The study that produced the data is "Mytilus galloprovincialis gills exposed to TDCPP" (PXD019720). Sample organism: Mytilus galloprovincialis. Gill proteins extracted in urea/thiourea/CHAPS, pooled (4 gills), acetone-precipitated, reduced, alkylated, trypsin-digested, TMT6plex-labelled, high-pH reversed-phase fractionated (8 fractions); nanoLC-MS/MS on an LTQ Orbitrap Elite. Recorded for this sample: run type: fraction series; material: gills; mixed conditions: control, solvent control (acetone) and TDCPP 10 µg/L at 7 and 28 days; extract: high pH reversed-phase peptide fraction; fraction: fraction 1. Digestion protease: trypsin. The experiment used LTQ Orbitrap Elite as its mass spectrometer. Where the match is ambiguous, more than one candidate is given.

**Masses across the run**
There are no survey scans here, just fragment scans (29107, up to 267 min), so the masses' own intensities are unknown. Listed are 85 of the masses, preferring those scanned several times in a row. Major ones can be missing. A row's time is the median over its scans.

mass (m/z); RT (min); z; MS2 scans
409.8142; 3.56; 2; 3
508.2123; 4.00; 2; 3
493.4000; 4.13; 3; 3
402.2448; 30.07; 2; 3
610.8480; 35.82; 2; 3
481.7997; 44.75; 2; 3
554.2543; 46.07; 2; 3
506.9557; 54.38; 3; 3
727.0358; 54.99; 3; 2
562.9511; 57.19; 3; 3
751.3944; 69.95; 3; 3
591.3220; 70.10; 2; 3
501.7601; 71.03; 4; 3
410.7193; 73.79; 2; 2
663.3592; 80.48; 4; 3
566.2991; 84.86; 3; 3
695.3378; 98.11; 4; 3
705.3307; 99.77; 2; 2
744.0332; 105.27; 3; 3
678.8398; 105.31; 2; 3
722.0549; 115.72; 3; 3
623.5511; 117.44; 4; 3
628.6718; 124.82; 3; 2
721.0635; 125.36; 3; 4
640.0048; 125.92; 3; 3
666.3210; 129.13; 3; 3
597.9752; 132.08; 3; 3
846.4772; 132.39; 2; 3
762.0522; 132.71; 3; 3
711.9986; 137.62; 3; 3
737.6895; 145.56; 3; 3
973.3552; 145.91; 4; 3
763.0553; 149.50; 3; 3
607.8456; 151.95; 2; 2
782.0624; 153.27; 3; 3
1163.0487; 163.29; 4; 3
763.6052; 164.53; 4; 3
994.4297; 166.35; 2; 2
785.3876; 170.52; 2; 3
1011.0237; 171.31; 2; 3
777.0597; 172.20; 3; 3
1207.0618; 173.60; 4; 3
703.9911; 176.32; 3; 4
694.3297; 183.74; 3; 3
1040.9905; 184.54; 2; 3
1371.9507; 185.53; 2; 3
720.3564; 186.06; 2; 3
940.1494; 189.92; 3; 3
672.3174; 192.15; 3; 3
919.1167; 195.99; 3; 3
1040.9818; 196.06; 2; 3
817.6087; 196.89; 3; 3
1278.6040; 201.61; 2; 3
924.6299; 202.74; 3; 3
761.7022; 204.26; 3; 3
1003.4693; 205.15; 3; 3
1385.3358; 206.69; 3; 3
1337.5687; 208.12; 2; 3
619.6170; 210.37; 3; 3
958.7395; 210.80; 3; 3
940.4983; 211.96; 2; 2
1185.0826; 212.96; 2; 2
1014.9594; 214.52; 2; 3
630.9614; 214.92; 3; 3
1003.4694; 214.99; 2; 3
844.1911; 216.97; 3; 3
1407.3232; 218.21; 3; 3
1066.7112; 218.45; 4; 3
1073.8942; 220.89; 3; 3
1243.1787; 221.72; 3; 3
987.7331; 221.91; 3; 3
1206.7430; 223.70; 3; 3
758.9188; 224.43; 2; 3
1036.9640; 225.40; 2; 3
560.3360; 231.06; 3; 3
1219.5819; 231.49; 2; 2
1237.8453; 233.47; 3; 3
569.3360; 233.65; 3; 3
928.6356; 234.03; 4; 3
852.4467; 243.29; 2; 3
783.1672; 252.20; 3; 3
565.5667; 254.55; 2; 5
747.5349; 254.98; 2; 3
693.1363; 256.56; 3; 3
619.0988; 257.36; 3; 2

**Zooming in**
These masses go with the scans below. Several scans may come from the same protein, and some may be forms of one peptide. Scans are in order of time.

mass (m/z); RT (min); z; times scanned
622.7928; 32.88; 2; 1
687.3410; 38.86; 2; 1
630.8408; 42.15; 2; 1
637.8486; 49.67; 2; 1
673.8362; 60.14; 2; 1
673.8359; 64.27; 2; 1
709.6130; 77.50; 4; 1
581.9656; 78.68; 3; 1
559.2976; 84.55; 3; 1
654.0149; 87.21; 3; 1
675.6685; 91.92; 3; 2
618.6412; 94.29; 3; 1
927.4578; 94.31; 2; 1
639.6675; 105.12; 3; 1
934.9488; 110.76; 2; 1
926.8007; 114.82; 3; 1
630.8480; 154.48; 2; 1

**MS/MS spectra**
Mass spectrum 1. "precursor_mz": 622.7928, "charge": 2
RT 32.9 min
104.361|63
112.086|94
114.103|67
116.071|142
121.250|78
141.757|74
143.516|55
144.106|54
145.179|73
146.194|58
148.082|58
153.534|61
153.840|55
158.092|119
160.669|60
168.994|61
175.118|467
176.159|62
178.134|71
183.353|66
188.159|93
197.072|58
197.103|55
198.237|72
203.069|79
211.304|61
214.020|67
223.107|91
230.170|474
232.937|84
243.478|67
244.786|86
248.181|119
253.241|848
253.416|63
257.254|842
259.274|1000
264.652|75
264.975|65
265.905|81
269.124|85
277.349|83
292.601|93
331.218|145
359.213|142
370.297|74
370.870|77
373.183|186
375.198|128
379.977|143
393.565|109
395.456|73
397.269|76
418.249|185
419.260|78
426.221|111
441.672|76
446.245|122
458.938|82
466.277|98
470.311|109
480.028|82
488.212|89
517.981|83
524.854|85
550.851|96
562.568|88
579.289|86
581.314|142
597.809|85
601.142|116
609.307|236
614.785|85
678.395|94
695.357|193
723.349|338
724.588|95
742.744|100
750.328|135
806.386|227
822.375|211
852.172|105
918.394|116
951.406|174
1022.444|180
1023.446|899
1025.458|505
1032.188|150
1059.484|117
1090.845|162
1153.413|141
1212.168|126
Suggested sequence: (tmt)-ESYNM(ox)AER, 90%
From: Myosin heavy chain (MHC, Q9U0S7)
Peaks accounted for: Imm-R-NH3 = 112.086, y1-NH3 = 158.092, y1 = 175.118, whole tag = 230.170, a1 = 331.218, b1 = 359.213, y3 = 375.198, a2 = 418.249, b2 = 446.245, a3 = 581.314, b3 = 609.307, a4 = 695.357, b4 = 723.349, b5-CH4SO = 806.386, y7-CH4SO = 822.375

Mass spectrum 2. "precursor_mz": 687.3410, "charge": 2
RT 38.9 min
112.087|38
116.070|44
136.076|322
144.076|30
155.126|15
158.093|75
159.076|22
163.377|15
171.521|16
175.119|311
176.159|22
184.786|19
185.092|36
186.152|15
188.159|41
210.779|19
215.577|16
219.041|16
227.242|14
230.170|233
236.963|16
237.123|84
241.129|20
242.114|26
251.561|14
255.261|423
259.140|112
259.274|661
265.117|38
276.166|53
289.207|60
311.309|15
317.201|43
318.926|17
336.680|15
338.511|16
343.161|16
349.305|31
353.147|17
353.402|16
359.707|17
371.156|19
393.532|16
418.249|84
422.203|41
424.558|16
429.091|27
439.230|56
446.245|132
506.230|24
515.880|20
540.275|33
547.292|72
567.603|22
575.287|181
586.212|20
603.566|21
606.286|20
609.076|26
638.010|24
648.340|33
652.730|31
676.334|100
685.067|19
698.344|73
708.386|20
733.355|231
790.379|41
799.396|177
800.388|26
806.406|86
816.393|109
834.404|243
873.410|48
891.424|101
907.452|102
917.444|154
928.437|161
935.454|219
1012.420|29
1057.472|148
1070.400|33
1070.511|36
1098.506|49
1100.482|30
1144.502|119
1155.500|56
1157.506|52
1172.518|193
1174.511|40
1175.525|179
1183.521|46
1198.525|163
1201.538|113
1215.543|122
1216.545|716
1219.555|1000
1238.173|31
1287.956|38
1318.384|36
Suggested sequence: (tmt)-SEETGTTYTR, 99%
From: Short-chain collagen C4-like (MGAL_10B064882, A0A8B6DAM8)
Peaks accounted for: Imm-R-NH3 = 112.087, Imm-Y = 136.076, y1-NH3 = 158.093, y1 = 175.119, whole tag = 230.170, y2-NH3 = 259.140, y2 = 276.166, a1 = 289.207, b1 = 317.201, a2 = 418.249, y3-NH3 = 422.203, y3 = 439.230, b2 = 446.245, y4 = 540.275, a3 = 547.292, b3 = 575.287, a4 = 648.340, b4 = 676.334, y6 = 698.344, b5 = 733.355, y7 = 799.396, a6 = 806.406, b6-H2O = 816.393, b6 = 834.404, a7 = 907.452, b7-H2O = 917.444, y8 = 928.437, b7 = 935.454, y9 = 1057.472, b8 = 1098.506

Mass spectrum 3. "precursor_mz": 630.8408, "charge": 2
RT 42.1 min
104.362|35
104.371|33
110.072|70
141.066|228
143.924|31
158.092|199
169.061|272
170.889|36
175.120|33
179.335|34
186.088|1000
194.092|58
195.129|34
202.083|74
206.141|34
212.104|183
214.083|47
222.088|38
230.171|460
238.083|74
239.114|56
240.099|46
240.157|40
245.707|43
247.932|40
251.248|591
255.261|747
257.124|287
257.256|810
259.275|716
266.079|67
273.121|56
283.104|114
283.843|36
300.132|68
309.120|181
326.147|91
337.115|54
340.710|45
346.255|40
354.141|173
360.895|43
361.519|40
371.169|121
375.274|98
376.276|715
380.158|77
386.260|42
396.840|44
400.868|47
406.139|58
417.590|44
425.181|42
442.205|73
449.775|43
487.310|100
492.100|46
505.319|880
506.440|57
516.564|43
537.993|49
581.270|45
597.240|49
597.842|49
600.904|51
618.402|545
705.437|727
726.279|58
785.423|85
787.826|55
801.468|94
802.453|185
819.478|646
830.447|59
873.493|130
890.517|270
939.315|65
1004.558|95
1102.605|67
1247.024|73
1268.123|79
Suggested sequence: ANANANSLEK(tmt), 99%
From: Myosin heavy chain (MHC, Q9U0S7)
Peaks accounted for: a2 = 158.092, b2-NH3 = 169.061, b2 = 186.088, int(NS) = 202.083, whole tag = 230.171, b3-H2O = 239.114, b3-NH3 = 240.099, b3 = 257.124, int(ANS) = 273.121, int(NAN) = 300.132, b4-NH3 = 354.141, b4 = 371.169, y1 = 376.276, b5-NH3 = 425.181, b5 = 442.205, y2-H2O = 487.310, y2 = 505.319, y3 = 618.402, y4 = 705.437, y5-H2O = 801.468, y5-NH3 = 802.453, y5 = 819.478, y6-NH3 = 873.493, y6 = 890.517, y7 = 1004.558

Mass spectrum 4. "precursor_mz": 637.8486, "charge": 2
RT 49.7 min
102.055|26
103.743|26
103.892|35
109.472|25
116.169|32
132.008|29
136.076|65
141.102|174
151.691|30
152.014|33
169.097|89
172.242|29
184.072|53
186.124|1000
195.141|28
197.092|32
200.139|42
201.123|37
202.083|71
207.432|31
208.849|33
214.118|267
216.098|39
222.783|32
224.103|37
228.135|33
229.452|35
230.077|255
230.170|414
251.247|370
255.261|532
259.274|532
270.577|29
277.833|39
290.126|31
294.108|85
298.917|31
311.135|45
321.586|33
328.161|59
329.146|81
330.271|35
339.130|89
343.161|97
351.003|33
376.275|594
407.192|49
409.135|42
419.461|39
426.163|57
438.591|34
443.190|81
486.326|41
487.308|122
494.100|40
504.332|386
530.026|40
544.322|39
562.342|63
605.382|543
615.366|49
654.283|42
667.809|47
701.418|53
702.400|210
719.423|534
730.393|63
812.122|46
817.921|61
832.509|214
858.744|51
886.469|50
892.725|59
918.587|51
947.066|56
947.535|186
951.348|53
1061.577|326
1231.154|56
Suggested sequence: NVNDLNTQK(tmt), 99%
From: Myosin heavy chain (MHC, Q9U0S7)
Peaks accounted for: a2 = 186.124, b2-NH3 = 197.092, int(LN-CO) = 200.139, int(ND-CO) = 202.083, b2 = 214.118, int(NT) = 216.098, int(LN) = 228.135, int(ND) = 230.077, whole tag = 230.170, b3-NH3 = 311.135, b3 = 328.161, int(VND) = 329.146, int(NDL) = 343.161, y1 = 376.275, b4-NH3 = 426.163, b4 = 443.190, y2-H2O = 486.326, y2-NH3 = 487.308, y2 = 504.332, y3 = 605.382, y4-H2O = 701.418, y4-NH3 = 702.400, y4 = 719.423, y5 = 832.509, y6 = 947.535, y7 = 1061.577

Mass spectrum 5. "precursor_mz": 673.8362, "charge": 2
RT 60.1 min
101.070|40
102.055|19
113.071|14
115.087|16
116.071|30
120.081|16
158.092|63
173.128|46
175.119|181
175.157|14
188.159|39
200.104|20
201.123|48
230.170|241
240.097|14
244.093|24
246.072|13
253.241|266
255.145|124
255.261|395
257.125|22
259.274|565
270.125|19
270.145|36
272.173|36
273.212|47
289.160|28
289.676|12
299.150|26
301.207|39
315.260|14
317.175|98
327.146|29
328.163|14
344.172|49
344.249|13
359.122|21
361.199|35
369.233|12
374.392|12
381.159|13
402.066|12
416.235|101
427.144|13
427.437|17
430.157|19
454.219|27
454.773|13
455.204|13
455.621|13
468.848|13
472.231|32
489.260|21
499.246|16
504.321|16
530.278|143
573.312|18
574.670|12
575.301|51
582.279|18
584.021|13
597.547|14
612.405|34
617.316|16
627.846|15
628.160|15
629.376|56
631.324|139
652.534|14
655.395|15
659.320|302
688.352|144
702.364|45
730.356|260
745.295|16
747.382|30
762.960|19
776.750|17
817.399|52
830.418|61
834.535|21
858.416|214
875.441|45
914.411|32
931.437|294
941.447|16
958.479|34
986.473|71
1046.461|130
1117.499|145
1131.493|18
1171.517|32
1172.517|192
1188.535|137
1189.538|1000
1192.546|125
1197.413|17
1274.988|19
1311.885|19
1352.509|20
Suggested sequence: (tmt)-AN(deam)NEAQQWR, 99%
From: Myosin heavy chain (MHC, Q9U0S7)
Peaks accounted for: Imm-Q = 101.070, Imm-E = 102.055, y1-NH3 = 158.092, y1 = 175.119, whole tag = 230.170, a1 = 273.212, b1 = 301.207, int(AQQ) = 328.163, y2-NH3 = 344.172, int(N(deam)NE) = 359.122, y2 = 361.199, b2 = 416.235, int(N(deam)NEA) = 430.157, y3-NH3 = 472.231, y3 = 489.260, b3 = 530.278, y4 = 617.316, a4 = 631.324, b4 = 659.320, y5 = 688.352, a5 = 702.364, b5 = 730.356, y6 = 817.399, a6 = 830.418, b6 = 858.416, y7-NH3 = 914.411, y7 = 931.437, a7 = 958.479, b7 = 986.473, y8 = 1046.461

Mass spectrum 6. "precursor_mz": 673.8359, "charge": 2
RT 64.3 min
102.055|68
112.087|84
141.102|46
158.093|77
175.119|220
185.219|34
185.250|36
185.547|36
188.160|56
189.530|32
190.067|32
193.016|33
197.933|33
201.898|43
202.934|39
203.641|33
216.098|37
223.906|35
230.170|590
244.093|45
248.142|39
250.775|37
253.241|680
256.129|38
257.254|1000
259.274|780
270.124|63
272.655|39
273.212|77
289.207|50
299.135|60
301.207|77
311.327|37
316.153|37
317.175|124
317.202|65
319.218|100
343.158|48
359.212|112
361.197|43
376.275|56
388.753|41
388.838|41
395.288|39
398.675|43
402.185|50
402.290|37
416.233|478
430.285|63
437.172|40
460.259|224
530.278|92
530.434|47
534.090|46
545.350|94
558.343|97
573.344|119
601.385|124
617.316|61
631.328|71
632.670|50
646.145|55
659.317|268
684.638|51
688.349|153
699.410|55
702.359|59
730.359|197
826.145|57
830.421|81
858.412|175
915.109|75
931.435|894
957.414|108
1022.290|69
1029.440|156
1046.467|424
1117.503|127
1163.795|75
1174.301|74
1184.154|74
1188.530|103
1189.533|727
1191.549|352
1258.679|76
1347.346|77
Same precursor as scan 5, but 4 min later. The peaks in common include scan 5's b5, b6, y1, y2, y4, y5, y7 and y8.
Suggested sequence: (tmt)-AN(deam)NEAQQWR, 99%
From: Myosin heavy chain (MHC, Q9U0S7)
Peaks accounted for: Imm-E = 102.055, Imm-R-NH3 = 112.087, y1-NH3 = 158.093, y1 = 175.119, whole tag = 230.170, a1 = 273.212, b1 = 301.207, y2 = 361.197, b2 = 416.233, b3 = 530.278, y4 = 617.316, a4 = 631.328, b4 = 659.317, y5 = 688.349, a5 = 702.359, b5 = 730.359, a6 = 830.421, b6 = 858.412, y7 = 931.435, y8-NH3 = 1029.440, y8 = 1046.467

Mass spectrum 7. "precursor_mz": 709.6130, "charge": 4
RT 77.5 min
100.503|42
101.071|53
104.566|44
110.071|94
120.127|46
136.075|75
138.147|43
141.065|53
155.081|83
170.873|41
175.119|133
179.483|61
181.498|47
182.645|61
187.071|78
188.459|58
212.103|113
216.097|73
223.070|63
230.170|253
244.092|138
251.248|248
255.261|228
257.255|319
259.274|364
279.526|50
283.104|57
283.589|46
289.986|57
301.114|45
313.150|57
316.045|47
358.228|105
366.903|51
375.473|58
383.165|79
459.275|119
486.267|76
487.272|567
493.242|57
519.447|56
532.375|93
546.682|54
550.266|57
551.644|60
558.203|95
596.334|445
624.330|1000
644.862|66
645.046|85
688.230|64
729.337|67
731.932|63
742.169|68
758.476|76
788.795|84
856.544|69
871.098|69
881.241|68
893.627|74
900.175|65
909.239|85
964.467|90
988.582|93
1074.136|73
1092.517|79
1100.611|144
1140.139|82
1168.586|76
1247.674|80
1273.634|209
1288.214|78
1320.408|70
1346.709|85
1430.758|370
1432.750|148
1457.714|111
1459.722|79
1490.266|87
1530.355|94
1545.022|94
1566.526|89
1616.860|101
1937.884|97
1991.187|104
Suggested sequence: (tmt)-QEHPGGEGAQGGAPSEEDVLEK(tmt)R, 90%
From: Uncharacterized protein (MGAL_10B000545, A0A8B6EBI0)
Peaks accounted for: Imm-Q = 101.071, Imm-H = 110.071, y1 = 175.119, int(PGG) = 212.103, whole tag = 230.170, int(GGE) = 244.092, int(GGEG) = 301.114, int(GAPS) = 313.150, b1 = 358.228, a2 = 459.275, b2 = 487.272, y2 = 532.375, int(PSEED) = 558.203, a3 = 596.334, b3 = 624.330, y5-NH3 = 856.544, b7 = 964.467, y6 = 988.582, b9 = 1092.517, y7-NH3 = 1100.611, y10 = 1430.758

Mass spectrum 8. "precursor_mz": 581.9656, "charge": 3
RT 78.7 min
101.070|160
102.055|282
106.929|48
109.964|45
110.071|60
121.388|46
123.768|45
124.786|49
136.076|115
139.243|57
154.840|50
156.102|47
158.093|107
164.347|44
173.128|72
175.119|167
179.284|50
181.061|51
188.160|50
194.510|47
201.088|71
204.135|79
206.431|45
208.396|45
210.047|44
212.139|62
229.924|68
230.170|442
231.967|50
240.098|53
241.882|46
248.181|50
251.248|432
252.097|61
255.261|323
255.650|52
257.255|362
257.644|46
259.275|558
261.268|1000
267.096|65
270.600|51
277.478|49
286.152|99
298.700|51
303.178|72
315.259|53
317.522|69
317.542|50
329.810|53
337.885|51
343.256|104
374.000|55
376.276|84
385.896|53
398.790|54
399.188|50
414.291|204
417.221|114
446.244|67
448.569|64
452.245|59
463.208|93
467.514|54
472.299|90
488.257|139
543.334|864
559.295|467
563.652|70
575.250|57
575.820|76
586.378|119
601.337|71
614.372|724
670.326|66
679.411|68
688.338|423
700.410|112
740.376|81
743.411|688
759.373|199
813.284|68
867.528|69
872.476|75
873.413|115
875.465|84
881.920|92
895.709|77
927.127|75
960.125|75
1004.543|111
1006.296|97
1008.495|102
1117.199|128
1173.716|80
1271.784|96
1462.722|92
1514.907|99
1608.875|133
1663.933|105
Suggested sequence: (tmt)-LAEAEQNAEAANQR, 99%
From: a variant or close relative of Myosin heavy chain (MHC, Q9U0S7)
Peaks accounted for: Imm-Q = 101.070, Imm-E = 102.055, y1-NH3 = 158.093, y1 = 175.119, whole tag = 230.170, y2-NH3 = 286.152, y2 = 303.178, a1 = 315.259, b1 = 343.256, b2 = 414.291, y3 = 417.221, y4 = 488.257, b3 = 543.334, y5 = 559.295, a4 = 586.378, b4 = 614.372, y6-H2O = 670.326, y6 = 688.338, b5 = 743.411, y7 = 759.373, y8 = 873.413

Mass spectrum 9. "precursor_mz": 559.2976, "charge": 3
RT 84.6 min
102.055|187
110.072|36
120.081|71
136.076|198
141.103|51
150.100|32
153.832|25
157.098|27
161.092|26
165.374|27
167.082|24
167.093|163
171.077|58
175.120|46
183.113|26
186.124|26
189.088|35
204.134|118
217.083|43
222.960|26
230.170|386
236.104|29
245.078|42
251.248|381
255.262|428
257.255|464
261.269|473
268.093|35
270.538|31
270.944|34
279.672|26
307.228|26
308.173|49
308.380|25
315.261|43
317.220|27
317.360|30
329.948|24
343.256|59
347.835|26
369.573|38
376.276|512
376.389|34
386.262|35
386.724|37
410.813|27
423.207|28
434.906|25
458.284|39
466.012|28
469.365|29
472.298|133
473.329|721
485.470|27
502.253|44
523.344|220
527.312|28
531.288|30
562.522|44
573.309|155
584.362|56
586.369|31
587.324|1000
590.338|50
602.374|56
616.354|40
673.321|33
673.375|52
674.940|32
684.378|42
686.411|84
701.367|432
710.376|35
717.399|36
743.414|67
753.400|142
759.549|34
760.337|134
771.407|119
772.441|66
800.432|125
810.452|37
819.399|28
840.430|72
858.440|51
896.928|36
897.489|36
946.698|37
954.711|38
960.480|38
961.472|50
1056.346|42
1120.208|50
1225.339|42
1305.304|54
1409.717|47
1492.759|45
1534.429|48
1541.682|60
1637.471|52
Suggested sequence: (tmt)-IEDPSSTDEPK(tmt), 99%
From: Kinesin-like protein 6 (MGAL_10B076304, A0A8B6FW02)
Peaks accounted for: Imm-E = 102.055, whole tag = 230.170, a1 = 315.261, b1 = 343.256, y1 = 376.276, b2 = 472.298, y2 = 473.329, y3-H2O = 584.362, b3 = 587.324, y3 = 602.374, b4 = 684.378, y4 = 717.399, a5 = 743.414, b5-H2O = 753.400, b5 = 771.407, y5-H2O = 800.432, b6-H2O = 840.430, b6 = 858.440

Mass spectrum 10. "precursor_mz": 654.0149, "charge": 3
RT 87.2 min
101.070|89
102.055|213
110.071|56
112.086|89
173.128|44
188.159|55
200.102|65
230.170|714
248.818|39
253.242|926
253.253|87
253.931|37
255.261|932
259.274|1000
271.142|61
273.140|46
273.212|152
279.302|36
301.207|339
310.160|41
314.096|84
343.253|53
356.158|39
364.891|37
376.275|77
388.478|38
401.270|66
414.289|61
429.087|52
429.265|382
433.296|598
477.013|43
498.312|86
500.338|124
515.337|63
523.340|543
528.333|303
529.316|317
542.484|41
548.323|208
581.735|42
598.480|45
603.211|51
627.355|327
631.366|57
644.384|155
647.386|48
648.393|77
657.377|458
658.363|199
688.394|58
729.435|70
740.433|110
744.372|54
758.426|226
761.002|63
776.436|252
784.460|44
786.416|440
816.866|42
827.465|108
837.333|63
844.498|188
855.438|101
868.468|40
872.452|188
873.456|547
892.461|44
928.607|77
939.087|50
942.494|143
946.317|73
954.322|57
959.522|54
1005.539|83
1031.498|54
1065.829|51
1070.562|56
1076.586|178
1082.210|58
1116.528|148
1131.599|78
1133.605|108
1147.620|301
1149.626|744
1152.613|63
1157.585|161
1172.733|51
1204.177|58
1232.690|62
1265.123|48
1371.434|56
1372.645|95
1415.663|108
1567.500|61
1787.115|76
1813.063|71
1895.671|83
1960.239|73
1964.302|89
Suggested sequence: (tmt)-AQVEESQDSIEALRR, 99%
From: a variant or close relative of Myosin heavy chain (MHC, Q9U0S7)
Peaks accounted for: Imm-Q = 101.070, Imm-E = 102.055, Imm-R-NH3 = 112.086, whole tag = 230.170, a1 = 273.212, b1 = 301.207, a2 = 401.270, b2 = 429.265, y4-NH3 = 498.312, a3 = 500.338, y4 = 515.337, b3 = 528.333, y5-NH3 = 627.355, y5 = 644.384, b4 = 657.377, y6-NH3 = 740.433, a5 = 758.426, b5 = 786.416, y7-NH3 = 827.465, y7 = 844.498, b6-H2O = 855.438, b6 = 873.456, y8-NH3 = 942.494, y8 = 959.522, y9-NH3 = 1070.562, b8 = 1116.528, y10-NH3 = 1157.585, y12-NH3 = 1415.663

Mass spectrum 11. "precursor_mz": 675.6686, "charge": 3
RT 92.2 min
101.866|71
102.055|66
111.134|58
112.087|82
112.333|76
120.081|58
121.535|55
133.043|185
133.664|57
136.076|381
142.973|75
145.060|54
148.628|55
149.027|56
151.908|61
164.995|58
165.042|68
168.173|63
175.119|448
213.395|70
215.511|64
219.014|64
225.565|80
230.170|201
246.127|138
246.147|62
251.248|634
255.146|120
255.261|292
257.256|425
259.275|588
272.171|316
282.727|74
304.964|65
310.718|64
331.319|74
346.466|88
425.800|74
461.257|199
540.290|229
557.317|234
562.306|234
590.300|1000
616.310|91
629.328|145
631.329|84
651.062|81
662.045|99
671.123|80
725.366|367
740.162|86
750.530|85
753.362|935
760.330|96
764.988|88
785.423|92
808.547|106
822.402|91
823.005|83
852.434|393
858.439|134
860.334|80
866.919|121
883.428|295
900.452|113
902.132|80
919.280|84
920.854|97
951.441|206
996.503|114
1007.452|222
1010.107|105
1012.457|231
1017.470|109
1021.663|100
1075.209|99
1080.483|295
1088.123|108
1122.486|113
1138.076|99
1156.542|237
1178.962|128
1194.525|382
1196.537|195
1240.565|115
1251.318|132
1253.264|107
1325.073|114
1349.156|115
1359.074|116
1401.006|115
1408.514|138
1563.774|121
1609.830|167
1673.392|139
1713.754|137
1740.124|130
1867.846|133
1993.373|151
Suggested sequence: (tmt)-SGSEYVC(cam)IDEVPERR, 99%
From: Short-chain collagen C4-like (MGAL_10B064882, A0A8B6DAM8)
Peaks accounted for: Imm-E = 102.055, Imm-R-NH3 = 112.087, Imm-C(cam) = 133.043, Imm-Y = 136.076, y1 = 175.119, whole tag = 230.170, b3 = 461.257, y4-NH3 = 540.290, y4 = 557.317, a4 = 562.306, b4 = 590.300, a5 = 725.366, b5 = 753.362, y6 = 785.423, b6 = 852.434, y7-NH3 = 883.428, y7 = 900.452, y8-NH3 = 996.503, b7 = 1012.457, y9-NH3 = 1156.542, b9 = 1240.565

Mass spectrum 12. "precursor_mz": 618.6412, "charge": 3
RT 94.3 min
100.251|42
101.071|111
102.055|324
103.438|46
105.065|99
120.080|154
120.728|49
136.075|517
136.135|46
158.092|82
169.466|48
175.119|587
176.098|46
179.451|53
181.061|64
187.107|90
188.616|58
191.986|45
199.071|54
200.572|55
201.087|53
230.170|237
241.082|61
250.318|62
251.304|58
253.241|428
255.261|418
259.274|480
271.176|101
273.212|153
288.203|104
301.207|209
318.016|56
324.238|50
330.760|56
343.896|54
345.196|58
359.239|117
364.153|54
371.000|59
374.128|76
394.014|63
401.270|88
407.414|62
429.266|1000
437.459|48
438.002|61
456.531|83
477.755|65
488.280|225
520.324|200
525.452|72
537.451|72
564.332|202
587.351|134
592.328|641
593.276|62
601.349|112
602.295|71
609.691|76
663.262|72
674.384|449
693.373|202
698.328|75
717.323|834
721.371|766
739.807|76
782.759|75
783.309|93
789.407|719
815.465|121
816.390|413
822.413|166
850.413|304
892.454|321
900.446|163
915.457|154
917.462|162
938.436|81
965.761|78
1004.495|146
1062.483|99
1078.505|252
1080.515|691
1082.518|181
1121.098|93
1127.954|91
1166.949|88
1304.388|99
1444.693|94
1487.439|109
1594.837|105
Suggested sequence: (tmt)-AQYEESQDSVEALR, 99%
From: Myosin heavy chain (MHC, Q9U0S7)
Peaks accounted for: Imm-Q = 101.071, Imm-E = 102.055, Imm-Y = 136.075, y1-NH3 = 158.092, y1 = 175.119, int(SV) = 187.107, int(EA) = 201.087, whole tag = 230.170, y2-NH3 = 271.176, a1 = 273.212, y2 = 288.203, b1 = 301.207, y3 = 359.239, a2 = 401.270, b2 = 429.266, y4 = 488.280, a3 = 564.332, y5 = 587.351, b3 = 592.328, y6 = 674.384, a4 = 693.373, b4 = 721.371, y7 = 789.407, a5 = 822.413, b5 = 850.413, y8-NH3 = 900.446, y8 = 917.462, y9 = 1004.495

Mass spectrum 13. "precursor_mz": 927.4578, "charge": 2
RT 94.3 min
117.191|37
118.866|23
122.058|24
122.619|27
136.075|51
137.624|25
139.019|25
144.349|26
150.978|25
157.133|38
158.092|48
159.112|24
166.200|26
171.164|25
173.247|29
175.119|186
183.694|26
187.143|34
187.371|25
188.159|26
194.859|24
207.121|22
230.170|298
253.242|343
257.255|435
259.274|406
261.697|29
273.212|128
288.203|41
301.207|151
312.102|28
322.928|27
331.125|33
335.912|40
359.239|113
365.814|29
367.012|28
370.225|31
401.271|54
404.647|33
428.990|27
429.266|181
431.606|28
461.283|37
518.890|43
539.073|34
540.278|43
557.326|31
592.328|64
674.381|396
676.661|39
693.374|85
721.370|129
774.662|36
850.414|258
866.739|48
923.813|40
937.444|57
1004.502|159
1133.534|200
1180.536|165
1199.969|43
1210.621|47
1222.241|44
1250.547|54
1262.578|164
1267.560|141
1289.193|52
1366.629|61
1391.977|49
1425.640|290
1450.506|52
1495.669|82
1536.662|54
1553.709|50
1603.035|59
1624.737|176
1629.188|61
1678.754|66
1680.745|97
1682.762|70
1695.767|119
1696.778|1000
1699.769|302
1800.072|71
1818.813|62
Same neutral mass as scan 12, in a different charge state and at about the same time. Recurring here: scan 12's b3, b4, b5, y1, y2, y3, y6 and y9.
Suggested sequence: (tmt)-AQYEESQDSVEALR, 99%
From: Myosin heavy chain (MHC, Q9U0S7)
Peaks accounted for: Imm-Y = 136.075, y1-NH3 = 158.092, y1 = 175.119, whole tag = 230.170, a1 = 273.212, y2 = 288.203, b1 = 301.207, int(SQD) = 331.125, y3 = 359.239, a2 = 401.271, b2 = 429.266, b3 = 592.328, y6 = 674.381, a4 = 693.374, b4 = 721.370, b5 = 850.414, b6 = 937.444, y9 = 1004.502, y10 = 1133.534, b8 = 1180.536, b9-NH3 = 1250.547, y11 = 1262.578, b9 = 1267.560, b10 = 1366.629, y12 = 1425.640, b11 = 1495.669, y13-NH3 = 1536.662, y13 = 1553.709

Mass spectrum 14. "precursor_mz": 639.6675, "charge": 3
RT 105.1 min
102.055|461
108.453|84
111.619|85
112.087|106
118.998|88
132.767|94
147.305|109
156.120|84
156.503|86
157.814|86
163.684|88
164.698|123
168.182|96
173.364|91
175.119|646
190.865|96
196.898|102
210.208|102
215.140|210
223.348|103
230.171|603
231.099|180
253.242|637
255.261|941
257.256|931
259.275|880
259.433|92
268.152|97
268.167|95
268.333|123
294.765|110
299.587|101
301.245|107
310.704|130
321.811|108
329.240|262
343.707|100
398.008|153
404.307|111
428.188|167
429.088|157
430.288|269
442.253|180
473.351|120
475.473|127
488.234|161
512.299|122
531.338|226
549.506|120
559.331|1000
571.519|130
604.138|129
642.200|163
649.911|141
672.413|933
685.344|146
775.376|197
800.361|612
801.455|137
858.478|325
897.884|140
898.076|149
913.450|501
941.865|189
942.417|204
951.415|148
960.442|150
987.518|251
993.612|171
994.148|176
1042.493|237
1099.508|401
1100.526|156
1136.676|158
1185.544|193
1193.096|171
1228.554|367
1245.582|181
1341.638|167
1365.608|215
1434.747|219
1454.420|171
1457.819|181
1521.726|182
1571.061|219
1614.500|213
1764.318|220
Suggested sequence: (tmt)-VTELEGELDNEQRR, 99%
From: a variant or close relative of Myosin heavy chain (MHC, Q9U0S7)
Peaks accounted for: Imm-E = 102.055, Imm-R-NH3 = 112.087, y1 = 175.119, whole tag = 230.171, a1 = 301.245, b1 = 329.240, b2 = 430.288, y3-NH3 = 442.253, a3 = 531.338, b3 = 559.331, b4 = 672.413, y5-NH3 = 685.344, y6-NH3 = 800.361, b5 = 801.455, b6 = 858.478, y7-NH3 = 913.450, b7 = 987.518, y8-NH3 = 1042.493, y9-NH3 = 1099.508, y10-NH3 = 1228.554, y10 = 1245.582, y11-NH3 = 1341.638

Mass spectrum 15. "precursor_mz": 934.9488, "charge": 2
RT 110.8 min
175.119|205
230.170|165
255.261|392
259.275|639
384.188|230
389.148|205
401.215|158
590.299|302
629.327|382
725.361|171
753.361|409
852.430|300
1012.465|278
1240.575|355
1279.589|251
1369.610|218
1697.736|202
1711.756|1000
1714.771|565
Compared with scan 11, this peptide measures about 156.10 Da lighter. Recurring here: scan 11's b4, b5, b6, b7, b9 and y1. Shifted by that mass: that scan's y4 to 401.215 (y3 here), y6 to 629.327 (y5 here).
Suggested sequence: (tmt)-SGSEYVC(cam)IDEVPER, 99%
From: Short-chain collagen C4-like (MGAL_10B064882, A0A8B6DAM8)
Peaks accounted for: y1 = 175.119, whole tag = 230.170, y3-NH3 = 384.188, int(C(cam)ID) = 389.148, y3 = 401.215, b4 = 590.299, y5 = 629.327, b5 = 753.361, b6 = 852.430, b7 = 1012.465, b9 = 1240.575, y10 = 1279.589, b10 = 1369.610

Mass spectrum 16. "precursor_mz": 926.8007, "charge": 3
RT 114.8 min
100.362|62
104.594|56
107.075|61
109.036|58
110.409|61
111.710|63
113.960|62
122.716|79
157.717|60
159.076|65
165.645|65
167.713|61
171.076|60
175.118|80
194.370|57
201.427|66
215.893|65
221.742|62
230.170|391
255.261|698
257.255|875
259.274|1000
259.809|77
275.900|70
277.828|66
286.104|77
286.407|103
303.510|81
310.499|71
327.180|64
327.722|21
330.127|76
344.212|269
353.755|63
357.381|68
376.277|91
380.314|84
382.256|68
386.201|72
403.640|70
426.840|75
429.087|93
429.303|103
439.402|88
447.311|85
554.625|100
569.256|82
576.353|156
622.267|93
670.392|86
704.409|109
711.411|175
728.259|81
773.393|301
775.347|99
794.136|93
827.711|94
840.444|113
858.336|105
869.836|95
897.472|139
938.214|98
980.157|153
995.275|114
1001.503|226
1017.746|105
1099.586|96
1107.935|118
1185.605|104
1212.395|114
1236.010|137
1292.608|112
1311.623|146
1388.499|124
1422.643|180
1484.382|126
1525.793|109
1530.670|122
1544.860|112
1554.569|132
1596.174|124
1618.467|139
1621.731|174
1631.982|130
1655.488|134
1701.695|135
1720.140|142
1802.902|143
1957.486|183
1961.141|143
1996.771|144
Suggested sequence: (tmt)-NLNSDLDSLRESNEEEQEAK(tmt), 90%
From: a variant or close relative of Myosin heavy chain (MHC, Q9U0S7)
Peaks accounted for: whole tag = 230.170, b1 = 344.212, y1 = 376.277, a2 = 429.303, y2 = 447.311, y3 = 576.353, y4 = 704.409, b5 = 773.393, b7 = 1001.503, y9 = 1292.608

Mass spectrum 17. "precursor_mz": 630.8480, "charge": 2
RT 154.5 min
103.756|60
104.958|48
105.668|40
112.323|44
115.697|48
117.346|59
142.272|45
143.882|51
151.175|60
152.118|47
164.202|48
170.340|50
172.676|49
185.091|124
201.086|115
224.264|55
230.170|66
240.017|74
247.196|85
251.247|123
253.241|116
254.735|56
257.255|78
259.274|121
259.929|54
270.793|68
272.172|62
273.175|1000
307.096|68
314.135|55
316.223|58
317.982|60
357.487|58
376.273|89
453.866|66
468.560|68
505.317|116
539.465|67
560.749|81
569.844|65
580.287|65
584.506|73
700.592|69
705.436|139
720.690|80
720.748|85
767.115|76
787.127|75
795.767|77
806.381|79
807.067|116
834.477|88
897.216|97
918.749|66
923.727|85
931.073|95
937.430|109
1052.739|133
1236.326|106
Suggested sequence: (ac)-AAELESLEK(tmt), 90%
From: Beta-ureidopropionase (MGAL_10B050372, A0A8B6FXF8)
Peaks accounted for: b2 = 185.091, whole tag = 230.170, b3 = 314.135, y1 = 376.273, y2 = 505.317, y4 = 705.436, y5 = 834.477

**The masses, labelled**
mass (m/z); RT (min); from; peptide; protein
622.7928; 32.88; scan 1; (tmt)-ESYNM(ox)AER; MHC
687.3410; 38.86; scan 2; (tmt)-SEETGTTYTR; Short-chain collagen C4-like (A0A8B6DAM8)
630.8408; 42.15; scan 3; ANANANSLEK(tmt); MHC
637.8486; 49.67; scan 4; NVNDLNTQK(tmt); MHC
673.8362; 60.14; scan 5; (tmt)-AN(deam)NEAQQWR; MHC
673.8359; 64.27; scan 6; (tmt)-AN(deam)NEAQQWR; MHC
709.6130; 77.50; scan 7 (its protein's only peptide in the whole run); (tmt)-QEHPGGEGAQGGAPSEEDVLEK(tmt)R; Uncharacterized protein (A0A8B6EBI0) (rests on one peptide)
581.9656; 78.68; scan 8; (tmt)-LAEAEQNAEAANQR; a variant or close relative of MHC
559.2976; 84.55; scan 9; (tmt)-IEDPSSTDEPK(tmt); Kinesin-like protein 6 (A0A8B6FW02)
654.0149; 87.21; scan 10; (tmt)-AQVEESQDSIEALRR; a variant or close relative of MHC
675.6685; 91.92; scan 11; (tmt)-SGSEYVC(cam)IDEVPERR; Short-chain collagen C4-like (A0A8B6DAM8)
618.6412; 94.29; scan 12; (tmt)-AQYEESQDSVEALR; MHC
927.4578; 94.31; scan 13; (tmt)-AQYEESQDSVEALR; MHC
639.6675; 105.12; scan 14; (tmt)-VTELEGELDNEQRR; a variant or close relative of MHC
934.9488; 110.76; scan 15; (tmt)-SGSEYVC(cam)IDEVPER; Short-chain collagen C4-like (A0A8B6DAM8)
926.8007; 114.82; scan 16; (tmt)-NLNSDLDSLRESNEEEQEAK(tmt); a variant or close relative of MHC
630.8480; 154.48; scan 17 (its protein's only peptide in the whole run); (ac)-AAELESLEK(tmt); Beta-ureidopropionase (A0A8B6FXF8) (rests on one peptide)

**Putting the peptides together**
- Scans 1, 3, 4, 5, 6, 8, 10, 12, 13, 14 and 16: 9 peptides of Myosin heavy chain (MHC, Q9U0S7) or of its close relatives.
- Scans 2, 11 and 15: 3 peptides of Short-chain collagen C4-like (MGAL_10B064882, A0A8B6DAM8). These scans cover residues 46-55 and 180-194 of its 235 residues.